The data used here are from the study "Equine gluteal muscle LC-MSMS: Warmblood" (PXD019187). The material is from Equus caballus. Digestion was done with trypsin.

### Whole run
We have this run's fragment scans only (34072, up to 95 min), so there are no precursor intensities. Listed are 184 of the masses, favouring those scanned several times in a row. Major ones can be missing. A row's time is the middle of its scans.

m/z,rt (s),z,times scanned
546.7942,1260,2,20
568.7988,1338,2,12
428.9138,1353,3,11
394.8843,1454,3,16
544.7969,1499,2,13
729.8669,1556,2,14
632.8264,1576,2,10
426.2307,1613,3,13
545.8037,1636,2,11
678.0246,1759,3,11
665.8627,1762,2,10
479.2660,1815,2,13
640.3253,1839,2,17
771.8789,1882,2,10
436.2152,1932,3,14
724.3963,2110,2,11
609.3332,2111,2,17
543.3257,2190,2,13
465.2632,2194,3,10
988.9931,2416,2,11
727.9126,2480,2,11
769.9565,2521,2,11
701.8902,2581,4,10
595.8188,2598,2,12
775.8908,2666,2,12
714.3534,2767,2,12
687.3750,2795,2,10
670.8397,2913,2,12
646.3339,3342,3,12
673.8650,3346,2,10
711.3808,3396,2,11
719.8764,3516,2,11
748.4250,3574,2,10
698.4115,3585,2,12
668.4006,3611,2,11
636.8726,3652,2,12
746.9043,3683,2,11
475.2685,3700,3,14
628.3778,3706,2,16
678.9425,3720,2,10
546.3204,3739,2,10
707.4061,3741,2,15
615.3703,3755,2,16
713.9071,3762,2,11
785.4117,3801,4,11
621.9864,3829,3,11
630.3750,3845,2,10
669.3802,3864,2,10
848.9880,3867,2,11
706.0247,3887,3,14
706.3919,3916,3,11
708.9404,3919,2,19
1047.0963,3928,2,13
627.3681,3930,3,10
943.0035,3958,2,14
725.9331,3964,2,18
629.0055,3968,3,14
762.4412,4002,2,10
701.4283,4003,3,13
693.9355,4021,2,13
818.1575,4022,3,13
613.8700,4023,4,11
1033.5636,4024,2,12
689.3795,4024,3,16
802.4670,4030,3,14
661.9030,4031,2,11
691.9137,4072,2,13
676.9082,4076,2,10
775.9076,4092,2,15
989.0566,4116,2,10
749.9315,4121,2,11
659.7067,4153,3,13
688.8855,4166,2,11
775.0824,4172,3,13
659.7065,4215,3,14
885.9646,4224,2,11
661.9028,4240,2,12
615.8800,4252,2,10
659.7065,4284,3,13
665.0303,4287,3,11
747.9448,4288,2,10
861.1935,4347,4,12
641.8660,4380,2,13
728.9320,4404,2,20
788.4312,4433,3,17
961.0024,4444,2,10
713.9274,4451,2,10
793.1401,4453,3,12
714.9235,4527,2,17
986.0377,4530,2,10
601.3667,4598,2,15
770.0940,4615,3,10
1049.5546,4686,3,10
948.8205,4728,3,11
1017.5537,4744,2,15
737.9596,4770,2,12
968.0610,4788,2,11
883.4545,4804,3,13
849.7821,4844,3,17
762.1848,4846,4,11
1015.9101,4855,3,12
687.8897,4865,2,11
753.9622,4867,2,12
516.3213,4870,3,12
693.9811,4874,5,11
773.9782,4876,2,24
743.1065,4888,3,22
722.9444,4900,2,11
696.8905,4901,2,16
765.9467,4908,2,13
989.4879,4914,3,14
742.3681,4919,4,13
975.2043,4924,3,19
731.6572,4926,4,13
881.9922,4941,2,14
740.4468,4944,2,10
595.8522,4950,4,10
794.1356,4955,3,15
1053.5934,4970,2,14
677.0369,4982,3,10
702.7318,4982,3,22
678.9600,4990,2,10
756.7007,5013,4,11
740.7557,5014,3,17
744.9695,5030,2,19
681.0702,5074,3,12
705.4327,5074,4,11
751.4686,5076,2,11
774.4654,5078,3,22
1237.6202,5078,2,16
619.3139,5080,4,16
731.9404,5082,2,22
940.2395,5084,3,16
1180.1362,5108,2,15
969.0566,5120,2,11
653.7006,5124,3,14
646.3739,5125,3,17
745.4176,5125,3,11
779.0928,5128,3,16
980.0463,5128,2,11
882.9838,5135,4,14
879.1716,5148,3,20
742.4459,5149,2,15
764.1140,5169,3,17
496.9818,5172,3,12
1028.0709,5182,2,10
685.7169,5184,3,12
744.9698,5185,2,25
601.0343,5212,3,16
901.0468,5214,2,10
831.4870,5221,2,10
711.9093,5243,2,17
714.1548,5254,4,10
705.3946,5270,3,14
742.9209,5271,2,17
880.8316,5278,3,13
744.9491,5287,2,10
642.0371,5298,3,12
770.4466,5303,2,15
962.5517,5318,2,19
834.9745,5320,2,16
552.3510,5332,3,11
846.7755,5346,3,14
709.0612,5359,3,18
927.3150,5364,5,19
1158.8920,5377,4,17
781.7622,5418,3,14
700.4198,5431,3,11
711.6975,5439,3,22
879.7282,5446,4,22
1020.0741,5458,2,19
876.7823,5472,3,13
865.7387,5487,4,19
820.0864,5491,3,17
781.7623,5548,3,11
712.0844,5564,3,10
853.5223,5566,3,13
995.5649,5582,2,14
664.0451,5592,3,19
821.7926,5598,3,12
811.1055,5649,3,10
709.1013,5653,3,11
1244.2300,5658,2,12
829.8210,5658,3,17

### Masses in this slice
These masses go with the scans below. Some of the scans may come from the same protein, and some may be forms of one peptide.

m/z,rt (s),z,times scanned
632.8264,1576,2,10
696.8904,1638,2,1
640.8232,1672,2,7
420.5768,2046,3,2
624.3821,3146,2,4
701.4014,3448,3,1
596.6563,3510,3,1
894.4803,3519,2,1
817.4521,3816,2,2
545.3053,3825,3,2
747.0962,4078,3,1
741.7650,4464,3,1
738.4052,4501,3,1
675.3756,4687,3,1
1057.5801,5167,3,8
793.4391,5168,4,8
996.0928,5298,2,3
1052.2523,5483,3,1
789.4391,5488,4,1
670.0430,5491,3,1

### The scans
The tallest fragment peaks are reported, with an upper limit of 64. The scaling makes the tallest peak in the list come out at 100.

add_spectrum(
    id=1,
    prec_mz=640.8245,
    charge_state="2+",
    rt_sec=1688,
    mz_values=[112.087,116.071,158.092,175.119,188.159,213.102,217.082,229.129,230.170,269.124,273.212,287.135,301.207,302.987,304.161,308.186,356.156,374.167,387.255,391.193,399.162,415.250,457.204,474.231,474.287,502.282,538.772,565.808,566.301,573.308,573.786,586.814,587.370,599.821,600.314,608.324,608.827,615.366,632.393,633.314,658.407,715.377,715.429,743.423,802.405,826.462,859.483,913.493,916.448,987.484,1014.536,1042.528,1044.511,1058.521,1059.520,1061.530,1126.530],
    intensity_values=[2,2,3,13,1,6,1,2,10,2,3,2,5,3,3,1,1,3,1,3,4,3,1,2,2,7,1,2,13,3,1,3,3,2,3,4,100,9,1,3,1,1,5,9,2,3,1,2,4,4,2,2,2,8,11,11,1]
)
First choice: [TMT6plex]-ANSLQM[Oxidation]SER
How sure: very high, 99%
From: Nebulin (NEB, F6U1P4)
Assigned peaks:
| m/z | ion |
|---|---|
| 112.087 | imm R-NH3 |
| 158.092 | y1-NH3 |
| 175.119 | y1 |
| 230.170 | tag ion |
| 273.212 | a1 |
| 287.135 | y2-NH3 |
| 301.207 | b1 |
| 304.161 | y2 |
| 374.167 | y3-NH3 |
| 387.255 | a2 |
| 391.193 | y3 |
| 415.250 | b2 |
| 474.231 | y4-CH4SO |
| 474.287 | a3 |
| 502.282 | b3 |
| 587.370 | a4 |
| 608.827 | p-CH4SO++ |
| 615.366 | b4 |
| 715.377 | y6-CH4SO |
| 715.429 | a5 |
| 743.423 | b5 |
| 802.405 | y7-CH4SO |
| 826.462 | b6-CH4SO |
| 913.493 | b7-CH4SO |
| 916.448 | y8-CH4SO |
| 1042.528 | b8-CH4SO |

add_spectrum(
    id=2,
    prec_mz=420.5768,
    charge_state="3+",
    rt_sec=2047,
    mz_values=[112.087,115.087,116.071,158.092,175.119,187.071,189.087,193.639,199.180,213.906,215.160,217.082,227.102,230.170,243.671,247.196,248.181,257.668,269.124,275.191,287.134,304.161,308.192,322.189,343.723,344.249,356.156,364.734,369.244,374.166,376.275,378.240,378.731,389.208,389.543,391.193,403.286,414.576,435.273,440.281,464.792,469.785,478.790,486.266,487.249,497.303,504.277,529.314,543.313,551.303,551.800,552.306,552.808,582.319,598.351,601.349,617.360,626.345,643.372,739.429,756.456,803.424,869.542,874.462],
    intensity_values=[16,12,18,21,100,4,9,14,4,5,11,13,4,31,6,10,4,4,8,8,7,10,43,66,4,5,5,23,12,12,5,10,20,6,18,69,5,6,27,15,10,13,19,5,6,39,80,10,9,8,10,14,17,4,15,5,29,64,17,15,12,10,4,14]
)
First choice: [TMT6plex]-RAGEILSER
How sure: very high, 99%
From: Nebulin (NEB, F6U1P4)
Assigned peaks:
| m/z | ion |
|---|---|
| 112.087 | imm R-NH3 |
| 158.092 | y1-NH3 |
| 175.119 | y1 |
| 187.071 | internal GE |
| 189.087 | internal SE-CO |
| 193.639 | b1++ |
| 217.082 | internal SE |
| 230.170 | tag ion |
| 257.668 | b3++ |
| 287.134 | y2-NH3 |
| 304.161 | y2 |
| 322.189 | b4++ |
| 374.166 | y3-NH3 |
| 378.731 | b5++ |
| 391.193 | y3 |
| 414.576 | p-H2O+++ |
| 435.273 | b6++ |
| 440.281 | b2-NH3 |
| 469.785 | b7-H2O++ |
| 478.790 | b7++ |
| 486.266 | y4-H2O |
| 487.249 | y4-NH3 |
| 497.303 | b3-NH3 |
| 504.277 | y4 |
| 543.313 | b8++ |
| 617.360 | y5 |
| 626.345 | b4-NH3 |
| 643.372 | b4 |
| 739.429 | b5-NH3 |
| 756.456 | b5 |
| 803.424 | y7 |
| 869.542 | b6 |
| 874.462 | y8 |

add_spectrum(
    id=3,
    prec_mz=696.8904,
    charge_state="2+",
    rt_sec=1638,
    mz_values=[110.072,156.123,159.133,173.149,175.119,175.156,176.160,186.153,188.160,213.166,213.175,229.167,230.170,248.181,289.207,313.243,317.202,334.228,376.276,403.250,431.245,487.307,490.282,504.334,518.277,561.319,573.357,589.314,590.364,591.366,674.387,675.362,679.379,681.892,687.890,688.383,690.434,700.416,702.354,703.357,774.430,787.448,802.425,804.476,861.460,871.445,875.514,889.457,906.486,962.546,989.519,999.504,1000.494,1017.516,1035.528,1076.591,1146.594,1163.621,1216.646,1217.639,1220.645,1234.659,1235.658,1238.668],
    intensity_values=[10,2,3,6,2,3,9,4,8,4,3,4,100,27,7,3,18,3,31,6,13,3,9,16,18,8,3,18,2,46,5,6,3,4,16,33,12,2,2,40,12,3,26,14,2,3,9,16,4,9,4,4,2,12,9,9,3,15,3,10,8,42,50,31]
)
First choice: [TMT6plex]-SNSANVSQK[TMT6plex]
How sure: very high, 99%
From: Nebulin (NEB, F6U1P4)
Assigned peaks:
| m/z | ion |
|---|---|
| 230.170 | tag ion |
| 289.207 | a1 |
| 317.202 | b1 |
| 376.276 | y1 |
| 403.250 | a2 |
| 431.245 | b2 |
| 487.307 | y2-NH3 |
| 490.282 | a3 |
| 504.334 | y2 |
| 518.277 | b3 |
| 561.319 | a4 |
| 573.357 | y3-H2O |
| 589.314 | b4 |
| 591.366 | y3 |
| 675.362 | a5 |
| 687.890 | p-H2O++ |
| 688.383 | p-NH3++ |
| 690.434 | y4 |
| 703.357 | b5 |
| 774.430 | a6 |
| 787.448 | y5-NH3 |
| 802.425 | b6 |
| 804.476 | y5 |
| 861.460 | a7 |
| 871.445 | b7-H2O |
| 875.514 | y6 |
| 889.457 | b7 |
| 962.546 | y7 |
| 989.519 | a8 |
| 999.504 | b8-H2O |
| 1000.494 | b8-NH3 |
| 1017.516 | b8 |
| 1076.591 | y8 |

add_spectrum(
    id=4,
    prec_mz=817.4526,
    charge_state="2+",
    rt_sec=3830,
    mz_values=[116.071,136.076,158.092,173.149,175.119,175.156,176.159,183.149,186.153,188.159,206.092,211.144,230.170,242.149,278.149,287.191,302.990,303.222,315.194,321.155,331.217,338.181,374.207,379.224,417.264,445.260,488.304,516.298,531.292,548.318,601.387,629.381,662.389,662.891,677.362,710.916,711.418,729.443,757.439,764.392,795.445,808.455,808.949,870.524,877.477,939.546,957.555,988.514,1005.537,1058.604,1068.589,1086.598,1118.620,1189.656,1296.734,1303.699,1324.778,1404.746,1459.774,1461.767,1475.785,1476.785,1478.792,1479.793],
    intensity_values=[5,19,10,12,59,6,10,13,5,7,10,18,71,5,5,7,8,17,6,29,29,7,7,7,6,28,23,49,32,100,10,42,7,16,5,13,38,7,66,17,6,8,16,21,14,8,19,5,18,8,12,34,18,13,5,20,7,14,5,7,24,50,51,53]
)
First choice: [TMT6plex]-TNALQISEPLYR
How sure: very high, 99%
From: Nebulin (NEB, F6U1P4)
Assigned peaks:
| m/z | ion |
|---|---|
| 136.076 | imm Y |
| 158.092 | y1-NH3 |
| 175.119 | y1 |
| 183.149 | internal PL-CO |
| 211.144 | internal PL |
| 230.170 | tag ion |
| 242.149 | internal LQ |
| 303.222 | a1 |
| 321.155 | y2-NH3 |
| 331.217 | b1 |
| 338.181 | y2 |
| 374.207 | internal PLY |
| 417.264 | a2 |
| 445.260 | b2 |
| 488.304 | a3 |
| 516.298 | b3 |
| 531.292 | y4-NH3 |
| 548.318 | y4 |
| 601.387 | a4 |
| 629.381 | b4 |
| 677.362 | y5 |
| 729.443 | a5 |
| 757.439 | b5 |
| 764.392 | y6 |
| 808.455 | p-H2O++ |
| 808.949 | p-NH3++ |
| 870.524 | b6 |
| 877.477 | y7 |
| 939.546 | b7-H2O |
| 957.555 | b7 |
| 988.514 | y8-NH3 |
| 1005.537 | y8 |
| 1058.604 | a8 |
| 1068.589 | b8-H2O |
| 1086.598 | b8 |
| 1118.620 | y9 |
| 1189.656 | y10 |
| 1296.734 | b10 |
| 1303.699 | y11 |

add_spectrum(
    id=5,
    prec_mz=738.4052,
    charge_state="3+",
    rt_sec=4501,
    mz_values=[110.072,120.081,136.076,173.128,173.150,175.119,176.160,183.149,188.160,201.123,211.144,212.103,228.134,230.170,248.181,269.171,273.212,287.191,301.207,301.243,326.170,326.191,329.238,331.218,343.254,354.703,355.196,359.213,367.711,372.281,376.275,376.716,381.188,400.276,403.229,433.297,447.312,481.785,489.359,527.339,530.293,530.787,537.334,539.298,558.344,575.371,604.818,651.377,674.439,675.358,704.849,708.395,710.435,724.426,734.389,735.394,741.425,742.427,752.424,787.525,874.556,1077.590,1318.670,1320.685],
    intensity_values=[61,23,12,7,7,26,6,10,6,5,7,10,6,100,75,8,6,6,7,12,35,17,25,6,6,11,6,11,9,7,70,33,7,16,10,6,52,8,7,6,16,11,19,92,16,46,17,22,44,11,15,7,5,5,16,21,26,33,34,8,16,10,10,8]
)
First choice: [TMT6plex]-GIHNTPLDMMSIVQAK[TMT6plex]
How sure: very high, 99%
From: Nebulin (NEB, F6U1P4)
Assigned peaks:
| m/z | ion |
|---|---|
| 110.072 | imm H |
| 173.128 | internal SI-CO |
| 183.149 | internal PL-CO |
| 201.123 | internal SI |
| 211.144 | internal PL |
| 228.134 | internal VQ |
| 230.170 | tag ion |
| 269.171 | b3++ |
| 287.191 | b1 |
| 326.170 | internal PLD |
| 326.191 | b4++ |
| 367.711 | b5-H2O++ |
| 372.281 | a2 |
| 376.275 | y1 |
| 376.716 | b5++ |
| 400.276 | b2 |
| 447.312 | y2 |
| 481.785 | b7++ |
| 530.293 | b8-H2O++ |
| 530.787 | b8-NH3++ |
| 537.334 | b3 |
| 539.298 | b8++ |
| 558.344 | y3-NH3 |
| 575.371 | y3 |
| 604.818 | b9++ |
| 651.377 | b4 |
| 674.439 | y4 |
| 704.849 | b11-H2O++ |
| 724.426 | a5 |
| 735.394 | b5-NH3 |
| 752.424 | b5 |
| 787.525 | y5 |
| 874.556 | y6 |
| 1077.590 | b8 |

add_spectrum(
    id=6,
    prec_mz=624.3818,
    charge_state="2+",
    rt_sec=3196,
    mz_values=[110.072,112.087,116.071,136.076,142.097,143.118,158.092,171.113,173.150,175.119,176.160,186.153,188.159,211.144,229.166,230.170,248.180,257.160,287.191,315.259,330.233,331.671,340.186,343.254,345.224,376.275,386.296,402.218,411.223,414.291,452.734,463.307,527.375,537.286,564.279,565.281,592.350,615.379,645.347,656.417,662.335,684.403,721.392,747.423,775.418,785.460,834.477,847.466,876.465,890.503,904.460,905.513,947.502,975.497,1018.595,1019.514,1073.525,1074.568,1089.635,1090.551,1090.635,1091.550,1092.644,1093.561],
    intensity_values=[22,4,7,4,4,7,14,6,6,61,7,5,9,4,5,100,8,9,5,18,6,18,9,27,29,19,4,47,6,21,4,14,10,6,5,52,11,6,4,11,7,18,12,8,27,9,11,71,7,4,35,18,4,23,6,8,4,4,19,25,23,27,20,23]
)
First choice: [TMT6plex]-LALEESK[TMT6plex]
How sure: very high, 99%
From: Nebulin (NEB, F6U1P4)
Assigned peaks:
| m/z | ion |
|---|---|
| 230.170 | tag ion |
| 315.259 | a1 |
| 343.254 | b1 |
| 376.275 | y1 |
| 386.296 | a2 |
| 414.291 | b2 |
| 463.307 | y2 |
| 527.375 | b3 |
| 592.350 | y3 |
| 615.379 | p-H2O++ |
| 656.417 | b4 |
| 721.392 | y4 |
| 785.460 | b5 |
| 834.477 | y5 |
| 905.513 | y6 |
Another precursor seems to contribute: [TMT6plex]-GDYPLEAVR (2+, m/z 624.84): y1 175.119, y3 345.224, b2 402.218, b3 565.281, b4 662.335, y6 684.403, b5 775.418, y7 847.466, b6 904.460, b7 975.497, b8 1074.568

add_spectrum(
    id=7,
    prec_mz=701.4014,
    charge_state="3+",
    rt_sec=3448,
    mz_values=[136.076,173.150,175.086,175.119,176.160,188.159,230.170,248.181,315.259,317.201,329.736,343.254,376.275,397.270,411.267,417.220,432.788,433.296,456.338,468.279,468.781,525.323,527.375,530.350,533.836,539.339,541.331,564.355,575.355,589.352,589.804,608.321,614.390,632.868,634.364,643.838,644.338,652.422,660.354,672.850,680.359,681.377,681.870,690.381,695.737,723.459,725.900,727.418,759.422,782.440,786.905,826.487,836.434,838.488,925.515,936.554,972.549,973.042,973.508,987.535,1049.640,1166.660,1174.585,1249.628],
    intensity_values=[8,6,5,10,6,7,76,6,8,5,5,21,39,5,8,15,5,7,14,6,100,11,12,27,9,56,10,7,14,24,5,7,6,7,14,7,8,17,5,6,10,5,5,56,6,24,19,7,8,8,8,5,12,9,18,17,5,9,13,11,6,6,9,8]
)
First choice: [TMT6plex]-K[TMT6plex]AYDLQSDAIYK[TMT6plex]
How sure: very high, 99%
From: Nebulin (NEB, F6U1P4)
Assigned peaks:
| m/z | ion |
|---|---|
| 136.076 | imm Y |
| 230.170 | tag ion |
| 329.736 | b2++ |
| 376.275 | y1 |
| 411.267 | b3++ |
| 468.781 | b4++ |
| 525.323 | b5++ |
| 539.339 | y2 |
| 589.352 | b6++ |
| 632.868 | b7++ |
| 652.422 | y3 |
| 681.377 | b8-H2O++ |
| 681.870 | b8-NH3++ |
| 690.381 | b8++ |
| 695.737 | p-NH3+++ |
| 723.459 | y4 |
| 725.900 | b9++ |
| 782.440 | b10++ |
| 838.488 | y5 |
| 925.515 | y6 |
| 936.554 | b4 |
| 1049.640 | b5 |
| 1166.660 | y8 |
Another precursor seems to contribute: [TMT6plex]-SYQIDADRVVYSTK[TMT6plex] (3+, m/z 701.72): y3 564.355, b3 608.321, y4 727.418, y5 826.487, b5 836.434

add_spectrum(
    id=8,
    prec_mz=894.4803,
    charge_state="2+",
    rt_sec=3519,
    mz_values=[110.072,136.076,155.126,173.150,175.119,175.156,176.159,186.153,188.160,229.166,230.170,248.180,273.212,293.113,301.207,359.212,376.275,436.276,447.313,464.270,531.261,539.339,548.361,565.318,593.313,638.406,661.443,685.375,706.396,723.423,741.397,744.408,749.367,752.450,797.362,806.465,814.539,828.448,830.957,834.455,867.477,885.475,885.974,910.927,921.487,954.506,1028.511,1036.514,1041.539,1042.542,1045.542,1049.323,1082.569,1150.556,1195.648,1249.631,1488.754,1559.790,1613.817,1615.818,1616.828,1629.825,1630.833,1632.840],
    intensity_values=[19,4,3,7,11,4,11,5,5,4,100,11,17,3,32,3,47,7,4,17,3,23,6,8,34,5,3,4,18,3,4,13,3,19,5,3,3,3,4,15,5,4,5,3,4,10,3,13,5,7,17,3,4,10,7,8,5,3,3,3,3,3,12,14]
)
First choice: [TMT6plex]-AYELQSDNVYK[TMT6plex]
How sure: very high, 99%
From: Nebulin (NEB, F6U1P4)
Assigned peaks:
| m/z | ion |
|---|---|
| 136.076 | imm Y |
| 230.170 | tag ion |
| 273.212 | a1 |
| 293.113 | internal YE |
| 301.207 | b1 |
| 376.275 | y1 |
| 436.276 | a2 |
| 464.270 | b2 |
| 539.339 | y2 |
| 565.318 | a3 |
| 593.313 | b3 |
| 638.406 | y3 |
| 706.396 | b4 |
| 752.450 | y4 |
| 806.465 | a5 |
| 834.455 | b5 |
| 867.477 | y5 |
| 885.475 | p-H2O++ |
| 885.974 | p-NH3++ |
| 921.487 | b6 |
| 954.506 | y6 |
| 1036.514 | b7 |
| 1082.569 | y7 |
| 1150.556 | b8 |
| 1195.648 | y8 |
| 1249.631 | b9 |

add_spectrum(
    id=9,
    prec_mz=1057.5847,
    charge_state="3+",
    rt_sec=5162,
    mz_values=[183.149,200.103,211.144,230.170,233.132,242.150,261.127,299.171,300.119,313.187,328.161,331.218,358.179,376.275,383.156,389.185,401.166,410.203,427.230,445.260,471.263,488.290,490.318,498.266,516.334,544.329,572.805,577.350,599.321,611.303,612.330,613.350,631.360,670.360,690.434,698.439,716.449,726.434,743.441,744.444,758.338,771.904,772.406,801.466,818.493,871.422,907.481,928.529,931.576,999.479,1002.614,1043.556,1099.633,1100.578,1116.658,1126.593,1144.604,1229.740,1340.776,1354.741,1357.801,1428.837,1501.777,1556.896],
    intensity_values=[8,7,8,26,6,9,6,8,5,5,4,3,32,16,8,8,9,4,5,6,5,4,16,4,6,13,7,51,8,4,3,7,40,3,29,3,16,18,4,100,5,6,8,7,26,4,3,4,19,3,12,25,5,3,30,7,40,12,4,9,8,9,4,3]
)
First choice: [TMT6plex]-TNVSIPSDTPIM[Oxidation]LQAQINALQISNK[TMT6plex]
How sure: very high, 99%
From: Nebulin (NEB, F6U1P4)
Assigned peaks:
| m/z | ion |
|---|---|
| 183.149 | internal IP-CO |
| 200.103 | internal QA |
| 211.144 | internal IP |
| 230.170 | tag ion |
| 233.132 | internal IM[Oxidation]-CO |
| 242.150 | internal LQ |
| 261.127 | internal IM[Oxidation] |
| 299.171 | internal INA |
| 300.119 | internal PSD |
| 313.187 | internal LQA |
| 328.161 | internal QAQ |
| 331.218 | b1 |
| 358.179 | internal PIM[Oxidation] |
| 376.275 | y1 |
| 389.185 | internal M[Oxidation]LQ |
| 401.166 | internal PSDT |
| 427.230 | internal AQIN |
| 445.260 | b2 |
| 471.263 | internal PIM[Oxidation]L |
| 490.318 | y2 |
| 516.334 | a3 |
| 544.329 | b3 |
| 577.350 | y3 |
| 599.321 | internal PIM[Oxidation]LQ |
| 611.303 | internal PSDTPI |
| 613.350 | b4-H2O |
| 631.360 | b4 |
| 670.360 | internal PIM[Oxidation]LQA |
| 690.434 | y4 |
| 716.449 | a5 |
| 726.434 | b5-H2O |
| 744.444 | b5 |
| 801.466 | y5-NH3 |
| 818.493 | y5 |
| 928.529 | b7 |
| 931.576 | y6 |
| 1002.614 | y7 |
| 1043.556 | b8 |
| 1099.633 | y8-NH3 |
| 1116.658 | y8 |
| 1126.593 | b9-H2O |
| 1144.604 | b9 |
| 1229.740 | y9 |
| 1340.776 | y10-NH3 |
| 1354.741 | b11 |
| 1357.801 | y10 |
| 1428.837 | y11 |
| 1501.777 | b12 |
| 1556.896 | y12 |

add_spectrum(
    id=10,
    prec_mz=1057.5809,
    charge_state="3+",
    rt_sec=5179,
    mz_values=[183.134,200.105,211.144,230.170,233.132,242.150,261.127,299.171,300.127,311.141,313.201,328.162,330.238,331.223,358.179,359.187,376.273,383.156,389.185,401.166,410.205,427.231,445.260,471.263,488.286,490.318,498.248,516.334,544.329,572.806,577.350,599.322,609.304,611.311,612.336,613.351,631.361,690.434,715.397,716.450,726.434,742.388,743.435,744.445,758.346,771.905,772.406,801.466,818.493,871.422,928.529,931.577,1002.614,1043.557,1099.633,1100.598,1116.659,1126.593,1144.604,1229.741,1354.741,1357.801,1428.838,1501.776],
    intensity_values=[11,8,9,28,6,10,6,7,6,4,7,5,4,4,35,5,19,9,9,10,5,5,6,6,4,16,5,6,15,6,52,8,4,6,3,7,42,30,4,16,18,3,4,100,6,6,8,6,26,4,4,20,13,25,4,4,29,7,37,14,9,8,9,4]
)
The same precursor as scan 9 and at about the same time. Shared peaks include that scan's y4, y5, y6, y7, y8, y9, y10 and y11.
First choice: [TMT6plex]-TNVSIPSDTPIM[Oxidation]LQAQINALQISNK[TMT6plex]
How sure: very high, 99%
From: Nebulin (NEB, F6U1P4)
Assigned peaks:
| m/z | ion |
|---|---|
| 200.105 | internal QA |
| 211.144 | internal IP |
| 230.170 | tag ion |
| 233.132 | internal IM[Oxidation]-CO |
| 242.150 | internal LQ |
| 261.127 | internal IM[Oxidation] |
| 299.171 | internal INA |
| 328.162 | internal QAQ |
| 358.179 | internal PIM[Oxidation] |
| 376.273 | y1 |
| 389.185 | internal M[Oxidation]LQ |
| 401.166 | internal PSDT |
| 427.231 | internal AQIN |
| 445.260 | b2 |
| 471.263 | internal PIM[Oxidation]L |
| 490.318 | y2 |
| 516.334 | a3 |
| 544.329 | b3 |
| 577.350 | y3 |
| 599.322 | internal PIM[Oxidation]LQ |
| 613.351 | b4-H2O |
| 631.361 | b4 |
| 690.434 | y4 |
| 716.450 | a5 |
| 726.434 | b5-H2O |
| 744.445 | b5 |
| 801.466 | y5-NH3 |
| 818.493 | y5 |
| 928.529 | b7 |
| 931.577 | y6 |
| 1002.614 | y7 |
| 1043.557 | b8 |
| 1099.633 | y8-NH3 |
| 1116.659 | y8 |
| 1126.593 | b9-H2O |
| 1144.604 | b9 |
| 1229.741 | y9 |
| 1354.741 | b11 |
| 1357.801 | y10 |
| 1428.838 | y11 |
| 1501.776 | b12 |

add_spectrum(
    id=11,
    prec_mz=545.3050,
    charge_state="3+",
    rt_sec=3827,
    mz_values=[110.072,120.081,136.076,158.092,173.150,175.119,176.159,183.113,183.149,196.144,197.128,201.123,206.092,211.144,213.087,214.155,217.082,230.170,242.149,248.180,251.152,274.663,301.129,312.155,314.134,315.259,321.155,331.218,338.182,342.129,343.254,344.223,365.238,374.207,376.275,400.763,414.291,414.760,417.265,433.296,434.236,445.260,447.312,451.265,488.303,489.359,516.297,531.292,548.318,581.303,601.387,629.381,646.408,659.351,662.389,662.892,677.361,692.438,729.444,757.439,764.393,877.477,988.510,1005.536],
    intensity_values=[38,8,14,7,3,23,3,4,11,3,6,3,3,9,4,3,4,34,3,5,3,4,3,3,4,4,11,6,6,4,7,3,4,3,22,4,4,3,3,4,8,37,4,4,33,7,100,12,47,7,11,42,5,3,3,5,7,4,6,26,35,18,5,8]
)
Same neutral mass as scan 4, at another charge and at about the same time. Recurring here: scan 4's b5, y1, y2, y4, y5, y6, y7 and y8.
First choice: [TMT6plex]-TNALQISEPLYR
How sure: very high, 99%
From: Nebulin (NEB, F6U1P4)
Assigned peaks:
| m/z | ion |
|---|---|
| 136.076 | imm Y |
| 158.092 | y1-NH3 |
| 175.119 | y1 |
| 183.113 | internal IS-H2O |
| 183.149 | internal PL-CO |
| 201.123 | internal IS |
| 211.144 | internal PL |
| 214.155 | internal LQ-CO |
| 217.082 | internal SE |
| 230.170 | tag ion |
| 242.149 | internal LQ |
| 274.663 | y4++ |
| 314.134 | internal SEP |
| 321.155 | y2-NH3 |
| 331.218 | b1 |
| 338.182 | y2 |
| 374.207 | internal PLY |
| 417.265 | a2 |
| 434.236 | y3-NH3 |
| 445.260 | b2 |
| 451.265 | y3 |
| 488.303 | a3 |
| 516.297 | b3 |
| 531.292 | y4-NH3 |
| 548.318 | y4 |
| 601.387 | a4 |
| 629.381 | b4 |
| 659.351 | y5-H2O |
| 677.361 | y5 |
| 729.444 | a5 |
| 757.439 | b5 |
| 764.393 | y6 |
| 877.477 | y7 |
| 988.510 | y8-NH3 |
| 1005.536 | y8 |

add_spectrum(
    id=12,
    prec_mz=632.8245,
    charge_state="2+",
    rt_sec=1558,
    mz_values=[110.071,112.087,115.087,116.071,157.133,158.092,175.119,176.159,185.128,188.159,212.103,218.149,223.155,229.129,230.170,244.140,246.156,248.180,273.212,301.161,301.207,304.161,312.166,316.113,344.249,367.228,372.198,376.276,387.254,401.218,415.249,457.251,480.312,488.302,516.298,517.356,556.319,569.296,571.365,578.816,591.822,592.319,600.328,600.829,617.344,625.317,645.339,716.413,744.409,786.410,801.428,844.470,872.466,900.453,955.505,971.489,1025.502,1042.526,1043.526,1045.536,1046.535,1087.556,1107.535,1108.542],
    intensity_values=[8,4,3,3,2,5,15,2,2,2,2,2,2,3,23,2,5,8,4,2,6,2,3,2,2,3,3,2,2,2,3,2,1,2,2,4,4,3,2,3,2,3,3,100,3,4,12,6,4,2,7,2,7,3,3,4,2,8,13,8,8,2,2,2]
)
Against scan 1, this peptide measures about 16.00 Da lighter. The peaks in common include scan 1's b1, b2, y1 and y2.
First choice: [TMT6plex]-ANSLQMSER
How sure: high, 90%
From: Nebulin (NEB, F6U1P4)
Assigned peaks:
| m/z | ion |
|---|---|
| 112.087 | imm R-NH3 |
| 158.092 | y1-NH3 |
| 175.119 | y1 |
| 230.170 | tag ion |
| 273.212 | a1 |
| 301.207 | b1 |
| 304.161 | y2 |
| 387.254 | a2 |
| 415.249 | b2 |

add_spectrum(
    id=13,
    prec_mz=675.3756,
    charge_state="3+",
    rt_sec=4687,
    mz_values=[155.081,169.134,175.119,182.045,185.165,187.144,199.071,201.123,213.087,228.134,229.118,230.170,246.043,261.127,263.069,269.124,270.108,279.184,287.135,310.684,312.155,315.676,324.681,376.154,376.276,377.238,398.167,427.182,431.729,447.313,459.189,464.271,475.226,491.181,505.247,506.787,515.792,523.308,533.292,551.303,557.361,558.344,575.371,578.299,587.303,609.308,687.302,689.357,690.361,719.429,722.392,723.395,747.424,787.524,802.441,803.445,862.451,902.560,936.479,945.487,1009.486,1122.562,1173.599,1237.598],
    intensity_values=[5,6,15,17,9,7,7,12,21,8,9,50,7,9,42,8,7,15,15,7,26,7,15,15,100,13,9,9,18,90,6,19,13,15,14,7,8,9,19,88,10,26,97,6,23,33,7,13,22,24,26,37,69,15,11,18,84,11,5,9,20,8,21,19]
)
First choice: [TMT6plex]-FSSPVDM[Oxidation]LDIVQAK[TMT6plex]
How sure: very high, 99%
From: Nebulin (NEB, F6U1P4)
Assigned peaks:
| m/z | ion |
|---|---|
| 201.123 | internal LD-CO |
| 228.134 | internal VQ |
| 229.118 | internal LD |
| 230.170 | tag ion |
| 261.127 | internal M[Oxidation]L |
| 263.069 | internal DM[Oxidation] |
| 312.155 | internal PVD |
| 376.154 | internal DM[Oxidation]L |
| 376.276 | y1 |
| 377.238 | b1 |
| 447.313 | y2 |
| 459.189 | internal PVDM[Oxidation] |
| 464.271 | b2 |
| 491.181 | internal DM[Oxidation]LD |
| 523.308 | a3 |
| 533.292 | b3-H2O |
| 551.303 | b3 |
| 557.361 | y3-H2O |
| 558.344 | y3-NH3 |
| 575.371 | y3 |
| 687.302 | internal PVDM[Oxidation]LD |
| 719.429 | a5 |
| 747.424 | b5 |
| 787.524 | y5 |
| 862.451 | b6 |
| 945.487 | b7-CH4SO |
| 1009.486 | b7 |
| 1122.562 | b8 |
| 1173.599 | b9-CH4SO |
| 1237.598 | b9 |

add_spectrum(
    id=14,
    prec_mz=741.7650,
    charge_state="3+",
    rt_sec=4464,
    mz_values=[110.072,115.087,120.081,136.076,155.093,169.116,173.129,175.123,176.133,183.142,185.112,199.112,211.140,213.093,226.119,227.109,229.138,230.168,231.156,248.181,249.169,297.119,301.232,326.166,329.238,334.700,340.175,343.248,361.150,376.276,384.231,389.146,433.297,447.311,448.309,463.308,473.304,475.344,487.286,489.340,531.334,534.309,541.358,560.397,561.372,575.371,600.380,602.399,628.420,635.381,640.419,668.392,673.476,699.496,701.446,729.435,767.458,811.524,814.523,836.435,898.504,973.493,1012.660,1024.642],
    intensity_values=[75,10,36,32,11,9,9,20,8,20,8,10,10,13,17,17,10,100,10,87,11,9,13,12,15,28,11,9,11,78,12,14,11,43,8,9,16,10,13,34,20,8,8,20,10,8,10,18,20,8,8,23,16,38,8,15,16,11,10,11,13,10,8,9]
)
First choice: [TMT6plex]-TSIHVMPDTPEILLAK[TMT6plex]
How sure: very high, 99%
From: Nebulin (NEB, F6U1P4)
Assigned peaks:
| m/z | ion |
|---|---|
| 110.072 | imm H |
| 230.168 | tag ion |
| 334.700 | b4++ |
| 376.276 | y1 |
| 384.231 | b5++ |
| 447.311 | y2 |
| 531.334 | b3 |
| 560.397 | y3 |
| 668.392 | b4 |
| 673.476 | y4 |
| 767.458 | b5 |
| 898.504 | b6 |
| 1012.660 | y7 |

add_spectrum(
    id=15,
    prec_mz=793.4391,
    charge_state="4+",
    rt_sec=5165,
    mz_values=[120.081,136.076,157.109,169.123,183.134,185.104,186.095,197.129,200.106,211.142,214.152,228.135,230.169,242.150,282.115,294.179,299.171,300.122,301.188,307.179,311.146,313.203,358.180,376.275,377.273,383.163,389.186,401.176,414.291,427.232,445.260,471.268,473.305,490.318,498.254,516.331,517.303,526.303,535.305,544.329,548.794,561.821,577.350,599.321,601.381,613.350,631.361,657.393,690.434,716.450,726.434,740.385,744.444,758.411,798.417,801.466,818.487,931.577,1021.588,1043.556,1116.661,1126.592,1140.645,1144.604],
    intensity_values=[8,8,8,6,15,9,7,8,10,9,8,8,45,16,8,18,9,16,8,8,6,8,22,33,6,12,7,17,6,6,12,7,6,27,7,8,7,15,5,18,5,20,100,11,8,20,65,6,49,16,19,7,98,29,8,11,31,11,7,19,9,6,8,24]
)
Same neutral mass as scan 9, in a different charge state and at about the same time. Recurring here: scan 9's b9, y1, y2, y3, y4, y5, y6 and y8.
First choice: [TMT6plex]-TNVSIPSDTPIM[Oxidation]LQAQINALQISNK[TMT6plex]
How sure: very high, 99%
From: Nebulin (NEB, F6U1P4)
Assigned peaks:
| m/z | ion |
|---|---|
| 211.142 | internal IP |
| 228.135 | internal IN |
| 230.169 | tag ion |
| 242.150 | internal LQ |
| 299.171 | internal INA |
| 358.180 | internal PIM[Oxidation] |
| 376.275 | y1 |
| 389.186 | internal M[Oxidation]LQ |
| 427.232 | internal AQIN |
| 445.260 | b2 |
| 490.318 | y2 |
| 516.331 | a3 |
| 544.329 | b3 |
| 577.350 | y3 |
| 599.321 | internal PIM[Oxidation]LQ |
| 613.350 | b4-H2O |
| 631.361 | b4 |
| 690.434 | y4 |
| 716.450 | a5 |
| 726.434 | b5-H2O |
| 744.444 | b5 |
| 801.466 | y5-NH3 |
| 818.487 | y5 |
| 931.577 | y6 |
| 1043.556 | b8 |
| 1116.661 | y8 |
| 1126.592 | b9-H2O |
| 1144.604 | b9 |

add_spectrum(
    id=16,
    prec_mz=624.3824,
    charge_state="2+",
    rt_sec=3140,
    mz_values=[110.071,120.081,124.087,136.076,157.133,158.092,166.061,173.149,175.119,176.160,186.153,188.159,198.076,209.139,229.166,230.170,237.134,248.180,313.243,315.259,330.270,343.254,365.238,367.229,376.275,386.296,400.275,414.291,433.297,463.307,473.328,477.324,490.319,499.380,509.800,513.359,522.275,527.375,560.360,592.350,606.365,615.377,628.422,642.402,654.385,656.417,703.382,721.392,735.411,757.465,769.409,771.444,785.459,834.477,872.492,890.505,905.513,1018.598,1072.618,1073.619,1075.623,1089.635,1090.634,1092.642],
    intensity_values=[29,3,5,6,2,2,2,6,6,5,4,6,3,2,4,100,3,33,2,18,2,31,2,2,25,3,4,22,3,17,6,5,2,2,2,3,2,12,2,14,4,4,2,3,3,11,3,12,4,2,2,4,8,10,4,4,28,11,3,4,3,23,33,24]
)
Same precursor as scan 6. Recurring here: scan 6's b4, b5, y1, y2, y3, y4, y5 and y6.
First choice: [TMT6plex]-LALEESK[TMT6plex]
How sure: very high, 99%
From: Nebulin (NEB, F6U1P4)
Assigned peaks:
| m/z | ion |
|---|---|
| 230.170 | tag ion |
| 315.259 | a1 |
| 343.254 | b1 |
| 376.275 | y1 |
| 386.296 | a2 |
| 414.291 | b2 |
| 463.307 | y2 |
| 499.380 | a3 |
| 527.375 | b3 |
| 592.350 | y3 |
| 615.377 | p-H2O++ |
| 628.422 | a4 |
| 656.417 | b4 |
| 703.382 | y4-H2O |
| 721.392 | y4 |
| 757.465 | a5 |
| 785.459 | b5 |
| 834.477 | y5 |
| 872.492 | b6 |
| 905.513 | y6 |
Another precursor seems to contribute: [TMT6plex]-LGLEETK[TMT6plex] (2+, m/z 624.38): b2 400.275, y2 477.324, b3 513.359, y3 606.365, b4 642.402, y4 735.411, b5 771.444

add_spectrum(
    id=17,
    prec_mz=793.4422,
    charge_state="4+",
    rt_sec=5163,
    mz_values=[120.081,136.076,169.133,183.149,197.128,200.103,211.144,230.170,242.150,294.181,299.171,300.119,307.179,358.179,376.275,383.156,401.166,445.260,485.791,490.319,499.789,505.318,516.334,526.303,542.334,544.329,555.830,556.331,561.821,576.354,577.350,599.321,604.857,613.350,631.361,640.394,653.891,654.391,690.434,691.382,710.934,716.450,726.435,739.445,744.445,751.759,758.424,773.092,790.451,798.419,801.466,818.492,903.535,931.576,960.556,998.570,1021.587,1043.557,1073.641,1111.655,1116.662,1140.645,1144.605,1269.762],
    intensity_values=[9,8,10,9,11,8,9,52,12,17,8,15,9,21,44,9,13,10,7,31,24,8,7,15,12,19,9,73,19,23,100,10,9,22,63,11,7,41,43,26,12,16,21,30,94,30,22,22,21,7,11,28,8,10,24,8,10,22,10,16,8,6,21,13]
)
The same neutral mass as scan 9, in a different charge state and at about the same time. Shared peaks include that scan's b9, y1, y2, y3, y4, y5, y6 and y8.
First choice: [TMT6plex]-TNVSIPSDTPIM[Oxidation]LQAQINALQISNK[TMT6plex]
How sure: very high, 99%
From: Nebulin (NEB, F6U1P4)
Assigned peaks:
| m/z | ion |
|---|---|
| 183.149 | internal IP-CO |
| 200.103 | internal QA |
| 211.144 | internal IP |
| 230.170 | tag ion |
| 242.150 | internal LQ |
| 299.171 | internal INA |
| 300.119 | internal PSD |
| 358.179 | internal PIM[Oxidation] |
| 376.275 | y1 |
| 401.166 | internal PSDT |
| 445.260 | b2 |
| 490.319 | y2 |
| 516.334 | a3 |
| 544.329 | b3 |
| 577.350 | y3 |
| 599.321 | internal PIM[Oxidation]LQ |
| 613.350 | b4-H2O |
| 631.361 | b4 |
| 690.434 | y4 |
| 716.450 | a5 |
| 726.435 | b5-H2O |
| 744.445 | b5 |
| 801.466 | y5-NH3 |
| 818.492 | y5 |
| 931.576 | y6 |
| 1043.557 | b8 |
| 1116.662 | y8 |
| 1144.605 | b9 |

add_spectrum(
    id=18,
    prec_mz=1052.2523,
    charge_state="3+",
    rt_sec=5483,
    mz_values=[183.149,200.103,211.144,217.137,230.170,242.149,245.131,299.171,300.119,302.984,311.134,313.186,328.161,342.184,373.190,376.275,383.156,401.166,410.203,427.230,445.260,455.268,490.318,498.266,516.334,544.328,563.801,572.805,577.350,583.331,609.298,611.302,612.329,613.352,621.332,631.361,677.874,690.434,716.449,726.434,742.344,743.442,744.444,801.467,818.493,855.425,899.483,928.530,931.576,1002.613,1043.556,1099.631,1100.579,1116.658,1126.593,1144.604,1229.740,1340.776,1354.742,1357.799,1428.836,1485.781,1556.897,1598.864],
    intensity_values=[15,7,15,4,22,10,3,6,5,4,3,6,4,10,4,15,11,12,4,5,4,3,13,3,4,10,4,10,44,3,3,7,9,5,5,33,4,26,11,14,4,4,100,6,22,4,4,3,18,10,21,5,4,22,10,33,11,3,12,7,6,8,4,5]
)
Against scan 10, the neutral mass is about 15.99 Da lighter. The peaks in common include that scan's y4, y5, y6, y7, y8, y9, y10 and y11. Moved by the same mass: scan 10's b12 to 1485.781.
First choice: [TMT6plex]-TNVSIPSDTPIMLQAQINALQISNK[TMT6plex]
How sure: very high, 99%
From: Nebulin (NEB, F6U1P4)
Assigned peaks:
| m/z | ion |
|---|---|
| 183.149 | internal IP-CO |
| 200.103 | internal QA |
| 211.144 | internal IP |
| 217.137 | internal IM-CO |
| 230.170 | tag ion |
| 242.149 | internal LQ |
| 245.131 | internal IM |
| 299.171 | internal INA |
| 300.119 | internal PSD |
| 313.186 | internal LQA |
| 328.161 | internal QAQ |
| 342.184 | internal PIM |
| 373.190 | internal MLQ |
| 376.275 | y1 |
| 401.166 | internal PSDT |
| 427.230 | internal AQIN |
| 445.260 | b2 |
| 455.268 | internal PIML |
| 490.318 | y2 |
| 516.334 | a3 |
| 544.328 | b3 |
| 577.350 | y3 |
| 611.302 | internal PSDTPI |
| 613.352 | b4-H2O |
| 631.361 | b4 |
| 690.434 | y4 |
| 716.449 | a5 |
| 726.434 | b5-H2O |
| 744.444 | b5 |
| 801.467 | y5-NH3 |
| 818.493 | y5 |
| 928.530 | b7 |
| 931.576 | y6 |
| 1002.613 | y7 |
| 1043.556 | b8 |
| 1099.631 | y8-NH3 |
| 1116.658 | y8 |
| 1126.593 | b9-H2O |
| 1144.604 | b9 |
| 1229.740 | y9 |
| 1340.776 | y10-NH3 |
| 1354.742 | b11 |
| 1357.799 | y10 |
| 1428.836 | y11 |
| 1485.781 | b12 |
| 1556.897 | y12 |
| 1598.864 | b13 |

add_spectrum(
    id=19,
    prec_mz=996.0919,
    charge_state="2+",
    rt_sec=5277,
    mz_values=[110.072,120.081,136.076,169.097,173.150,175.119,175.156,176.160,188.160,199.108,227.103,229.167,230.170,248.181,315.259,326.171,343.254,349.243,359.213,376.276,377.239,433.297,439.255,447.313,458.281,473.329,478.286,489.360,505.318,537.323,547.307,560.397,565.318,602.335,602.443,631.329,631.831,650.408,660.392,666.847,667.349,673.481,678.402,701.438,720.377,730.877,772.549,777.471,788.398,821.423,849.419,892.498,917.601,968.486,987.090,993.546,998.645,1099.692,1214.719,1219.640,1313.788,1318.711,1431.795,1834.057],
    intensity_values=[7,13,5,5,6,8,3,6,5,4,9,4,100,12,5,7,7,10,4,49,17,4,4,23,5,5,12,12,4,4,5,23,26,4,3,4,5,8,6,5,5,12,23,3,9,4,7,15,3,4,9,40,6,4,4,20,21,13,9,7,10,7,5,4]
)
First choice: [TMT6plex]-FTSIVDTPEVILAK[TMT6plex]
How sure: very high, 99%
From: Nebulin (NEB, F6U1P4)
Assigned peaks:
| m/z | ion |
|---|---|
| 120.081 | imm F |
| 199.108 | internal TP |
| 227.103 | internal PE |
| 230.170 | tag ion |
| 326.171 | internal PEV |
| 349.243 | a1 |
| 376.276 | y1 |
| 377.239 | b1 |
| 439.255 | internal PEVI |
| 447.313 | y2 |
| 478.286 | b2 |
| 537.323 | a3 |
| 547.307 | b3-H2O |
| 560.397 | y3 |
| 565.318 | b3 |
| 650.408 | a4 |
| 660.392 | b4-H2O |
| 673.481 | y4 |
| 678.402 | b4 |
| 772.549 | y5 |
| 777.471 | b5 |
| 892.498 | b6 |
| 987.090 | p-H2O++ |
| 993.546 | b7 |
| 998.645 | y7 |
| 1099.692 | y8 |
| 1214.719 | y9 |
| 1219.640 | b9 |
| 1313.788 | y10 |
| 1318.711 | b10 |
| 1431.795 | b11 |

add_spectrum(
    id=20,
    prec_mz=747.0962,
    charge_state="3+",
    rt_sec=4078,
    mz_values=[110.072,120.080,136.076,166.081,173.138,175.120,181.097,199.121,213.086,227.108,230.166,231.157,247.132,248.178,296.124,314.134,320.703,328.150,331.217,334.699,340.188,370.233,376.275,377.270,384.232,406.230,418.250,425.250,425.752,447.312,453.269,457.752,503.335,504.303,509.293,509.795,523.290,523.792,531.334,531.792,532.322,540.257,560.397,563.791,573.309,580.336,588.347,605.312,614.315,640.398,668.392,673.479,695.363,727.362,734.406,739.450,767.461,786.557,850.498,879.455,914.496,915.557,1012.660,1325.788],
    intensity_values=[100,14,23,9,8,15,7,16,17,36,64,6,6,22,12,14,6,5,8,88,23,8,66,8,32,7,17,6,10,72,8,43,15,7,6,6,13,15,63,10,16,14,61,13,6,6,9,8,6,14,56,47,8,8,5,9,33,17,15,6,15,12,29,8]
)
Relative to scan 14, the neutral mass is about 15.99 Da heavier. The peaks in common include scan 14's b4++, b5, b5++, y1, y2, y3, y4 and y7. Moved by the same mass: scan 14's b6 to 914.496.
First choice: [TMT6plex]-TSIHVM[Oxidation]PDTPEILLAK[TMT6plex]
How sure: very high, 99%
From: Nebulin (NEB, F6U1P4)
Assigned peaks:
| m/z | ion |
|---|---|
| 110.072 | imm H |
| 213.086 | internal PD |
| 296.124 | internal PDT-H2O |
| 314.134 | internal PDT |
| 328.150 | internal TPE |
| 331.217 | b1 |
| 334.699 | b4++ |
| 340.188 | internal PEI |
| 376.275 | y1 |
| 384.232 | b5++ |
| 418.250 | b2 |
| 447.312 | y2 |
| 453.269 | internal PEIL |
| 457.752 | b6++ |
| 503.335 | a3 |
| 531.334 | b3 |
| 560.397 | y3 |
| 563.791 | b8++ |
| 605.312 | b9-H2O++ |
| 614.315 | b9++ |
| 640.398 | a4 |
| 668.392 | b4 |
| 673.479 | y4 |
| 727.362 | b11++ |
| 767.461 | b5 |
| 786.557 | y5 |
| 850.498 | b6-CH4SO |
| 914.496 | b6 |
| 1012.660 | y7 |
| 1325.788 | y10 |

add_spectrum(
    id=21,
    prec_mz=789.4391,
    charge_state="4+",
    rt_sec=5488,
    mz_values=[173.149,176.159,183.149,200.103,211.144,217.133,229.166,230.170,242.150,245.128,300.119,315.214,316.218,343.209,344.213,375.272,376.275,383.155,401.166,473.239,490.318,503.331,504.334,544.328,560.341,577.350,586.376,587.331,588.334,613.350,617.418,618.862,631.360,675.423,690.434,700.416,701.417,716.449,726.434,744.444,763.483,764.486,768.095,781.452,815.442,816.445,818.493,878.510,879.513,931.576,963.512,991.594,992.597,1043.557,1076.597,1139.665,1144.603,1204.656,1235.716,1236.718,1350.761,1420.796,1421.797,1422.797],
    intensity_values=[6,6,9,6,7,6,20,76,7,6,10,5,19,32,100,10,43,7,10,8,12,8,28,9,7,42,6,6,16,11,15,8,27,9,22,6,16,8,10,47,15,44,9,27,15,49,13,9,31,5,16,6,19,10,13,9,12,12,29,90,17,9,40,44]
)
The same neutral mass as scan 18, in a different charge state and at about the same time. The peaks in common include that scan's b8, b9, y1, y2, y3, y4, y5 and y6.
First choice: [TMT6plex]-TNVSIPSDTPIMLQAQINALQISNK[TMT6plex]
How sure: high, 90%
From: Nebulin (NEB, F6U1P4)
Assigned peaks:
| m/z | ion |
|---|---|
| 230.170 | tag ion |
| 300.119 | internal PSD |
| 376.275 | y1 |
| 401.166 | internal PSDT |
| 490.318 | y2 |
| 544.328 | b3 |
| 577.350 | y3 |
| 613.350 | b4-H2O |
| 631.360 | b4 |
| 690.434 | y4 |
| 716.449 | a5 |
| 726.434 | b5-H2O |
| 744.444 | b5 |
| 818.493 | y5 |
| 931.576 | y6 |
| 1043.557 | b8 |
| 1144.603 | b9 |

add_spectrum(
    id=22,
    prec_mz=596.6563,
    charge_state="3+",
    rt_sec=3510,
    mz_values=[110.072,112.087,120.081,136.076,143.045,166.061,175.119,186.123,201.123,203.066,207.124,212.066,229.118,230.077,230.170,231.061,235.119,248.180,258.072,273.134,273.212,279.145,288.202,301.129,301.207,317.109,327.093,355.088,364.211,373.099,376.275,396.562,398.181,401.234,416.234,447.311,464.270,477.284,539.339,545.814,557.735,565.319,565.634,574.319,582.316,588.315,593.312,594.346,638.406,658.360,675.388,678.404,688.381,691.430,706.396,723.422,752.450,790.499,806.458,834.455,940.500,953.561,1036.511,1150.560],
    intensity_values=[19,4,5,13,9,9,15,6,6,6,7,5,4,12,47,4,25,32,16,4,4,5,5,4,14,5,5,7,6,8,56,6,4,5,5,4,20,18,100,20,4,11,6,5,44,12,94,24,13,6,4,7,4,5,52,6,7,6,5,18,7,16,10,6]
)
The same neutral mass as scan 8, at another charge and at about the same time. Shared peaks include that scan's b4, b5, b7, b8, y1, y2, y3 and y4.
First choice: [TMT6plex]-AYELQSDNVYK[TMT6plex]
How sure: very high, 99%
From: Nebulin (NEB, F6U1P4)
Assigned peaks:
| m/z | ion |
|---|---|
| 136.076 | imm Y |
| 203.066 | internal SD |
| 230.077 | internal DN |
| 230.170 | tag ion |
| 273.212 | a1 |
| 301.207 | b1 |
| 317.109 | internal SDN |
| 376.275 | y1 |
| 464.270 | b2 |
| 539.339 | y2 |
| 565.319 | a3 |
| 593.312 | b3 |
| 638.406 | y3 |
| 678.404 | a4 |
| 688.381 | b4-H2O |
| 706.396 | b4 |
| 752.450 | y4 |
| 806.458 | a5 |
| 834.455 | b5 |
| 1036.511 | b7 |
| 1150.560 | b8 |

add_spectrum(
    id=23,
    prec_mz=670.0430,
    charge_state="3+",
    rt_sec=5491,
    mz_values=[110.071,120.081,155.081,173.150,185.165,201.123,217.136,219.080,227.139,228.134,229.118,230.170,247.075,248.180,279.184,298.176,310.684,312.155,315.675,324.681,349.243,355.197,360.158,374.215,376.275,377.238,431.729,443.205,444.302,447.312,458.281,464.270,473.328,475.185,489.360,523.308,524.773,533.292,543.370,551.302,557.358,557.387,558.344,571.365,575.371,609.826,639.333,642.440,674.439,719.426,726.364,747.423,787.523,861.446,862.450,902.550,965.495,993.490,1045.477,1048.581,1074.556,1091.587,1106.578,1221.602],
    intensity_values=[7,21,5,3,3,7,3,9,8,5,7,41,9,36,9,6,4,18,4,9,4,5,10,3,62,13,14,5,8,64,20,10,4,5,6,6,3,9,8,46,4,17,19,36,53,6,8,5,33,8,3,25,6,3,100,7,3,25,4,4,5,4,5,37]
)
Relative to scan 13, this peptide measures about 16.00 Da lighter. Shared peaks include scan 13's b2, b3, b5, b6, y1, y2, y3 and y5. Shifted by that mass: that scan's b7 to 993.490, b8 to 1106.578, b9 to 1221.602.
First choice: [TMT6plex]-FSSPVDMLDIVQAK[TMT6plex]
How sure: very high, 99%
From: Nebulin (NEB, F6U1P4)
Assigned peaks:
| m/z | ion |
|---|---|
| 120.081 | imm F |
| 201.123 | internal LD-CO |
| 219.080 | internal DM-CO |
| 228.134 | internal VQ |
| 229.118 | internal LD |
| 230.170 | tag ion |
| 247.075 | internal DM |
| 312.155 | internal PVD |
| 349.243 | a1 |
| 360.158 | internal DML |
| 376.275 | y1 |
| 377.238 | b1 |
| 447.312 | y2 |
| 464.270 | b2 |
| 475.185 | internal DMLD |
| 523.308 | a3 |
| 533.292 | b3-H2O |
| 551.302 | b3 |
| 557.358 | y3-H2O |
| 558.344 | y3-NH3 |
| 575.371 | y3 |
| 674.439 | y4 |
| 719.426 | a5 |
| 747.423 | b5 |
| 787.523 | y5 |
| 862.450 | b6 |
| 902.550 | y6 |
| 965.495 | a7 |
| 993.490 | b7 |
| 1106.578 | b8 |
| 1221.602 | b9 |

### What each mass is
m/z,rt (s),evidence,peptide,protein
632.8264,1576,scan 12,[TMT6plex]-ANSLQMSER,NEB
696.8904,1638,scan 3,[TMT6plex]-SNSANVSQK[TMT6plex],NEB
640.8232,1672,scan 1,[TMT6plex]-ANSLQM[Oxidation]SER,NEB
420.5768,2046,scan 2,[TMT6plex]-RAGEILSER,NEB
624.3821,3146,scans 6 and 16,[TMT6plex]-LALEESK[TMT6plex],NEB
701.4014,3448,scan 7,[TMT6plex]-K[TMT6plex]AYDLQSDAIYK[TMT6plex],NEB
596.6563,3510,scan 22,[TMT6plex]-AYELQSDNVYK[TMT6plex],NEB
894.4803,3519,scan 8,[TMT6plex]-AYELQSDNVYK[TMT6plex],NEB
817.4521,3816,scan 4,[TMT6plex]-TNALQISEPLYR,NEB
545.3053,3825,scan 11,[TMT6plex]-TNALQISEPLYR,NEB
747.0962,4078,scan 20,[TMT6plex]-TSIHVM[Oxidation]PDTPEILLAK[TMT6plex],NEB
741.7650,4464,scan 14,[TMT6plex]-TSIHVMPDTPEILLAK[TMT6plex],NEB
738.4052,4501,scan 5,[TMT6plex]-GIHNTPLDMMSIVQAK[TMT6plex],NEB
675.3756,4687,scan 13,[TMT6plex]-FSSPVDM[Oxidation]LDIVQAK[TMT6plex],NEB
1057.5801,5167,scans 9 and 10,[TMT6plex]-TNVSIPSDTPIM[Oxidation]LQAQINALQISNK[TMT6plex],NEB
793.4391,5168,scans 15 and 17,[TMT6plex]-TNVSIPSDTPIM[Oxidation]LQAQINALQISNK[TMT6plex],NEB
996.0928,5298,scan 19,[TMT6plex]-FTSIVDTPEVILAK[TMT6plex],NEB
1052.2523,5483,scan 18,[TMT6plex]-TNVSIPSDTPIMLQAQINALQISNK[TMT6plex],NEB
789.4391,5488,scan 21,[TMT6plex]-TNVSIPSDTPIMLQAQINALQISNK[TMT6plex],NEB
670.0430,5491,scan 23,[TMT6plex]-FSSPVDMLDIVQAK[TMT6plex],NEB

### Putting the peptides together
- Scans 1, 2, 3, 4, 5, 6, 7, 8, 9, 10, 11, 12, 13, 14, 15, 16, 17, 18, 19, 20, 21, 22 and 23: 12 peptides of Nebulin (NEB, F6U1P4). These scans cover residues 3728-3734, 3856-3867, 3891-3899, 3943-3967, 4054-4067, 4100-4110, 4167-4175, 4186-4210, 4295-4310 and 4396-4421 of its 8067 residues.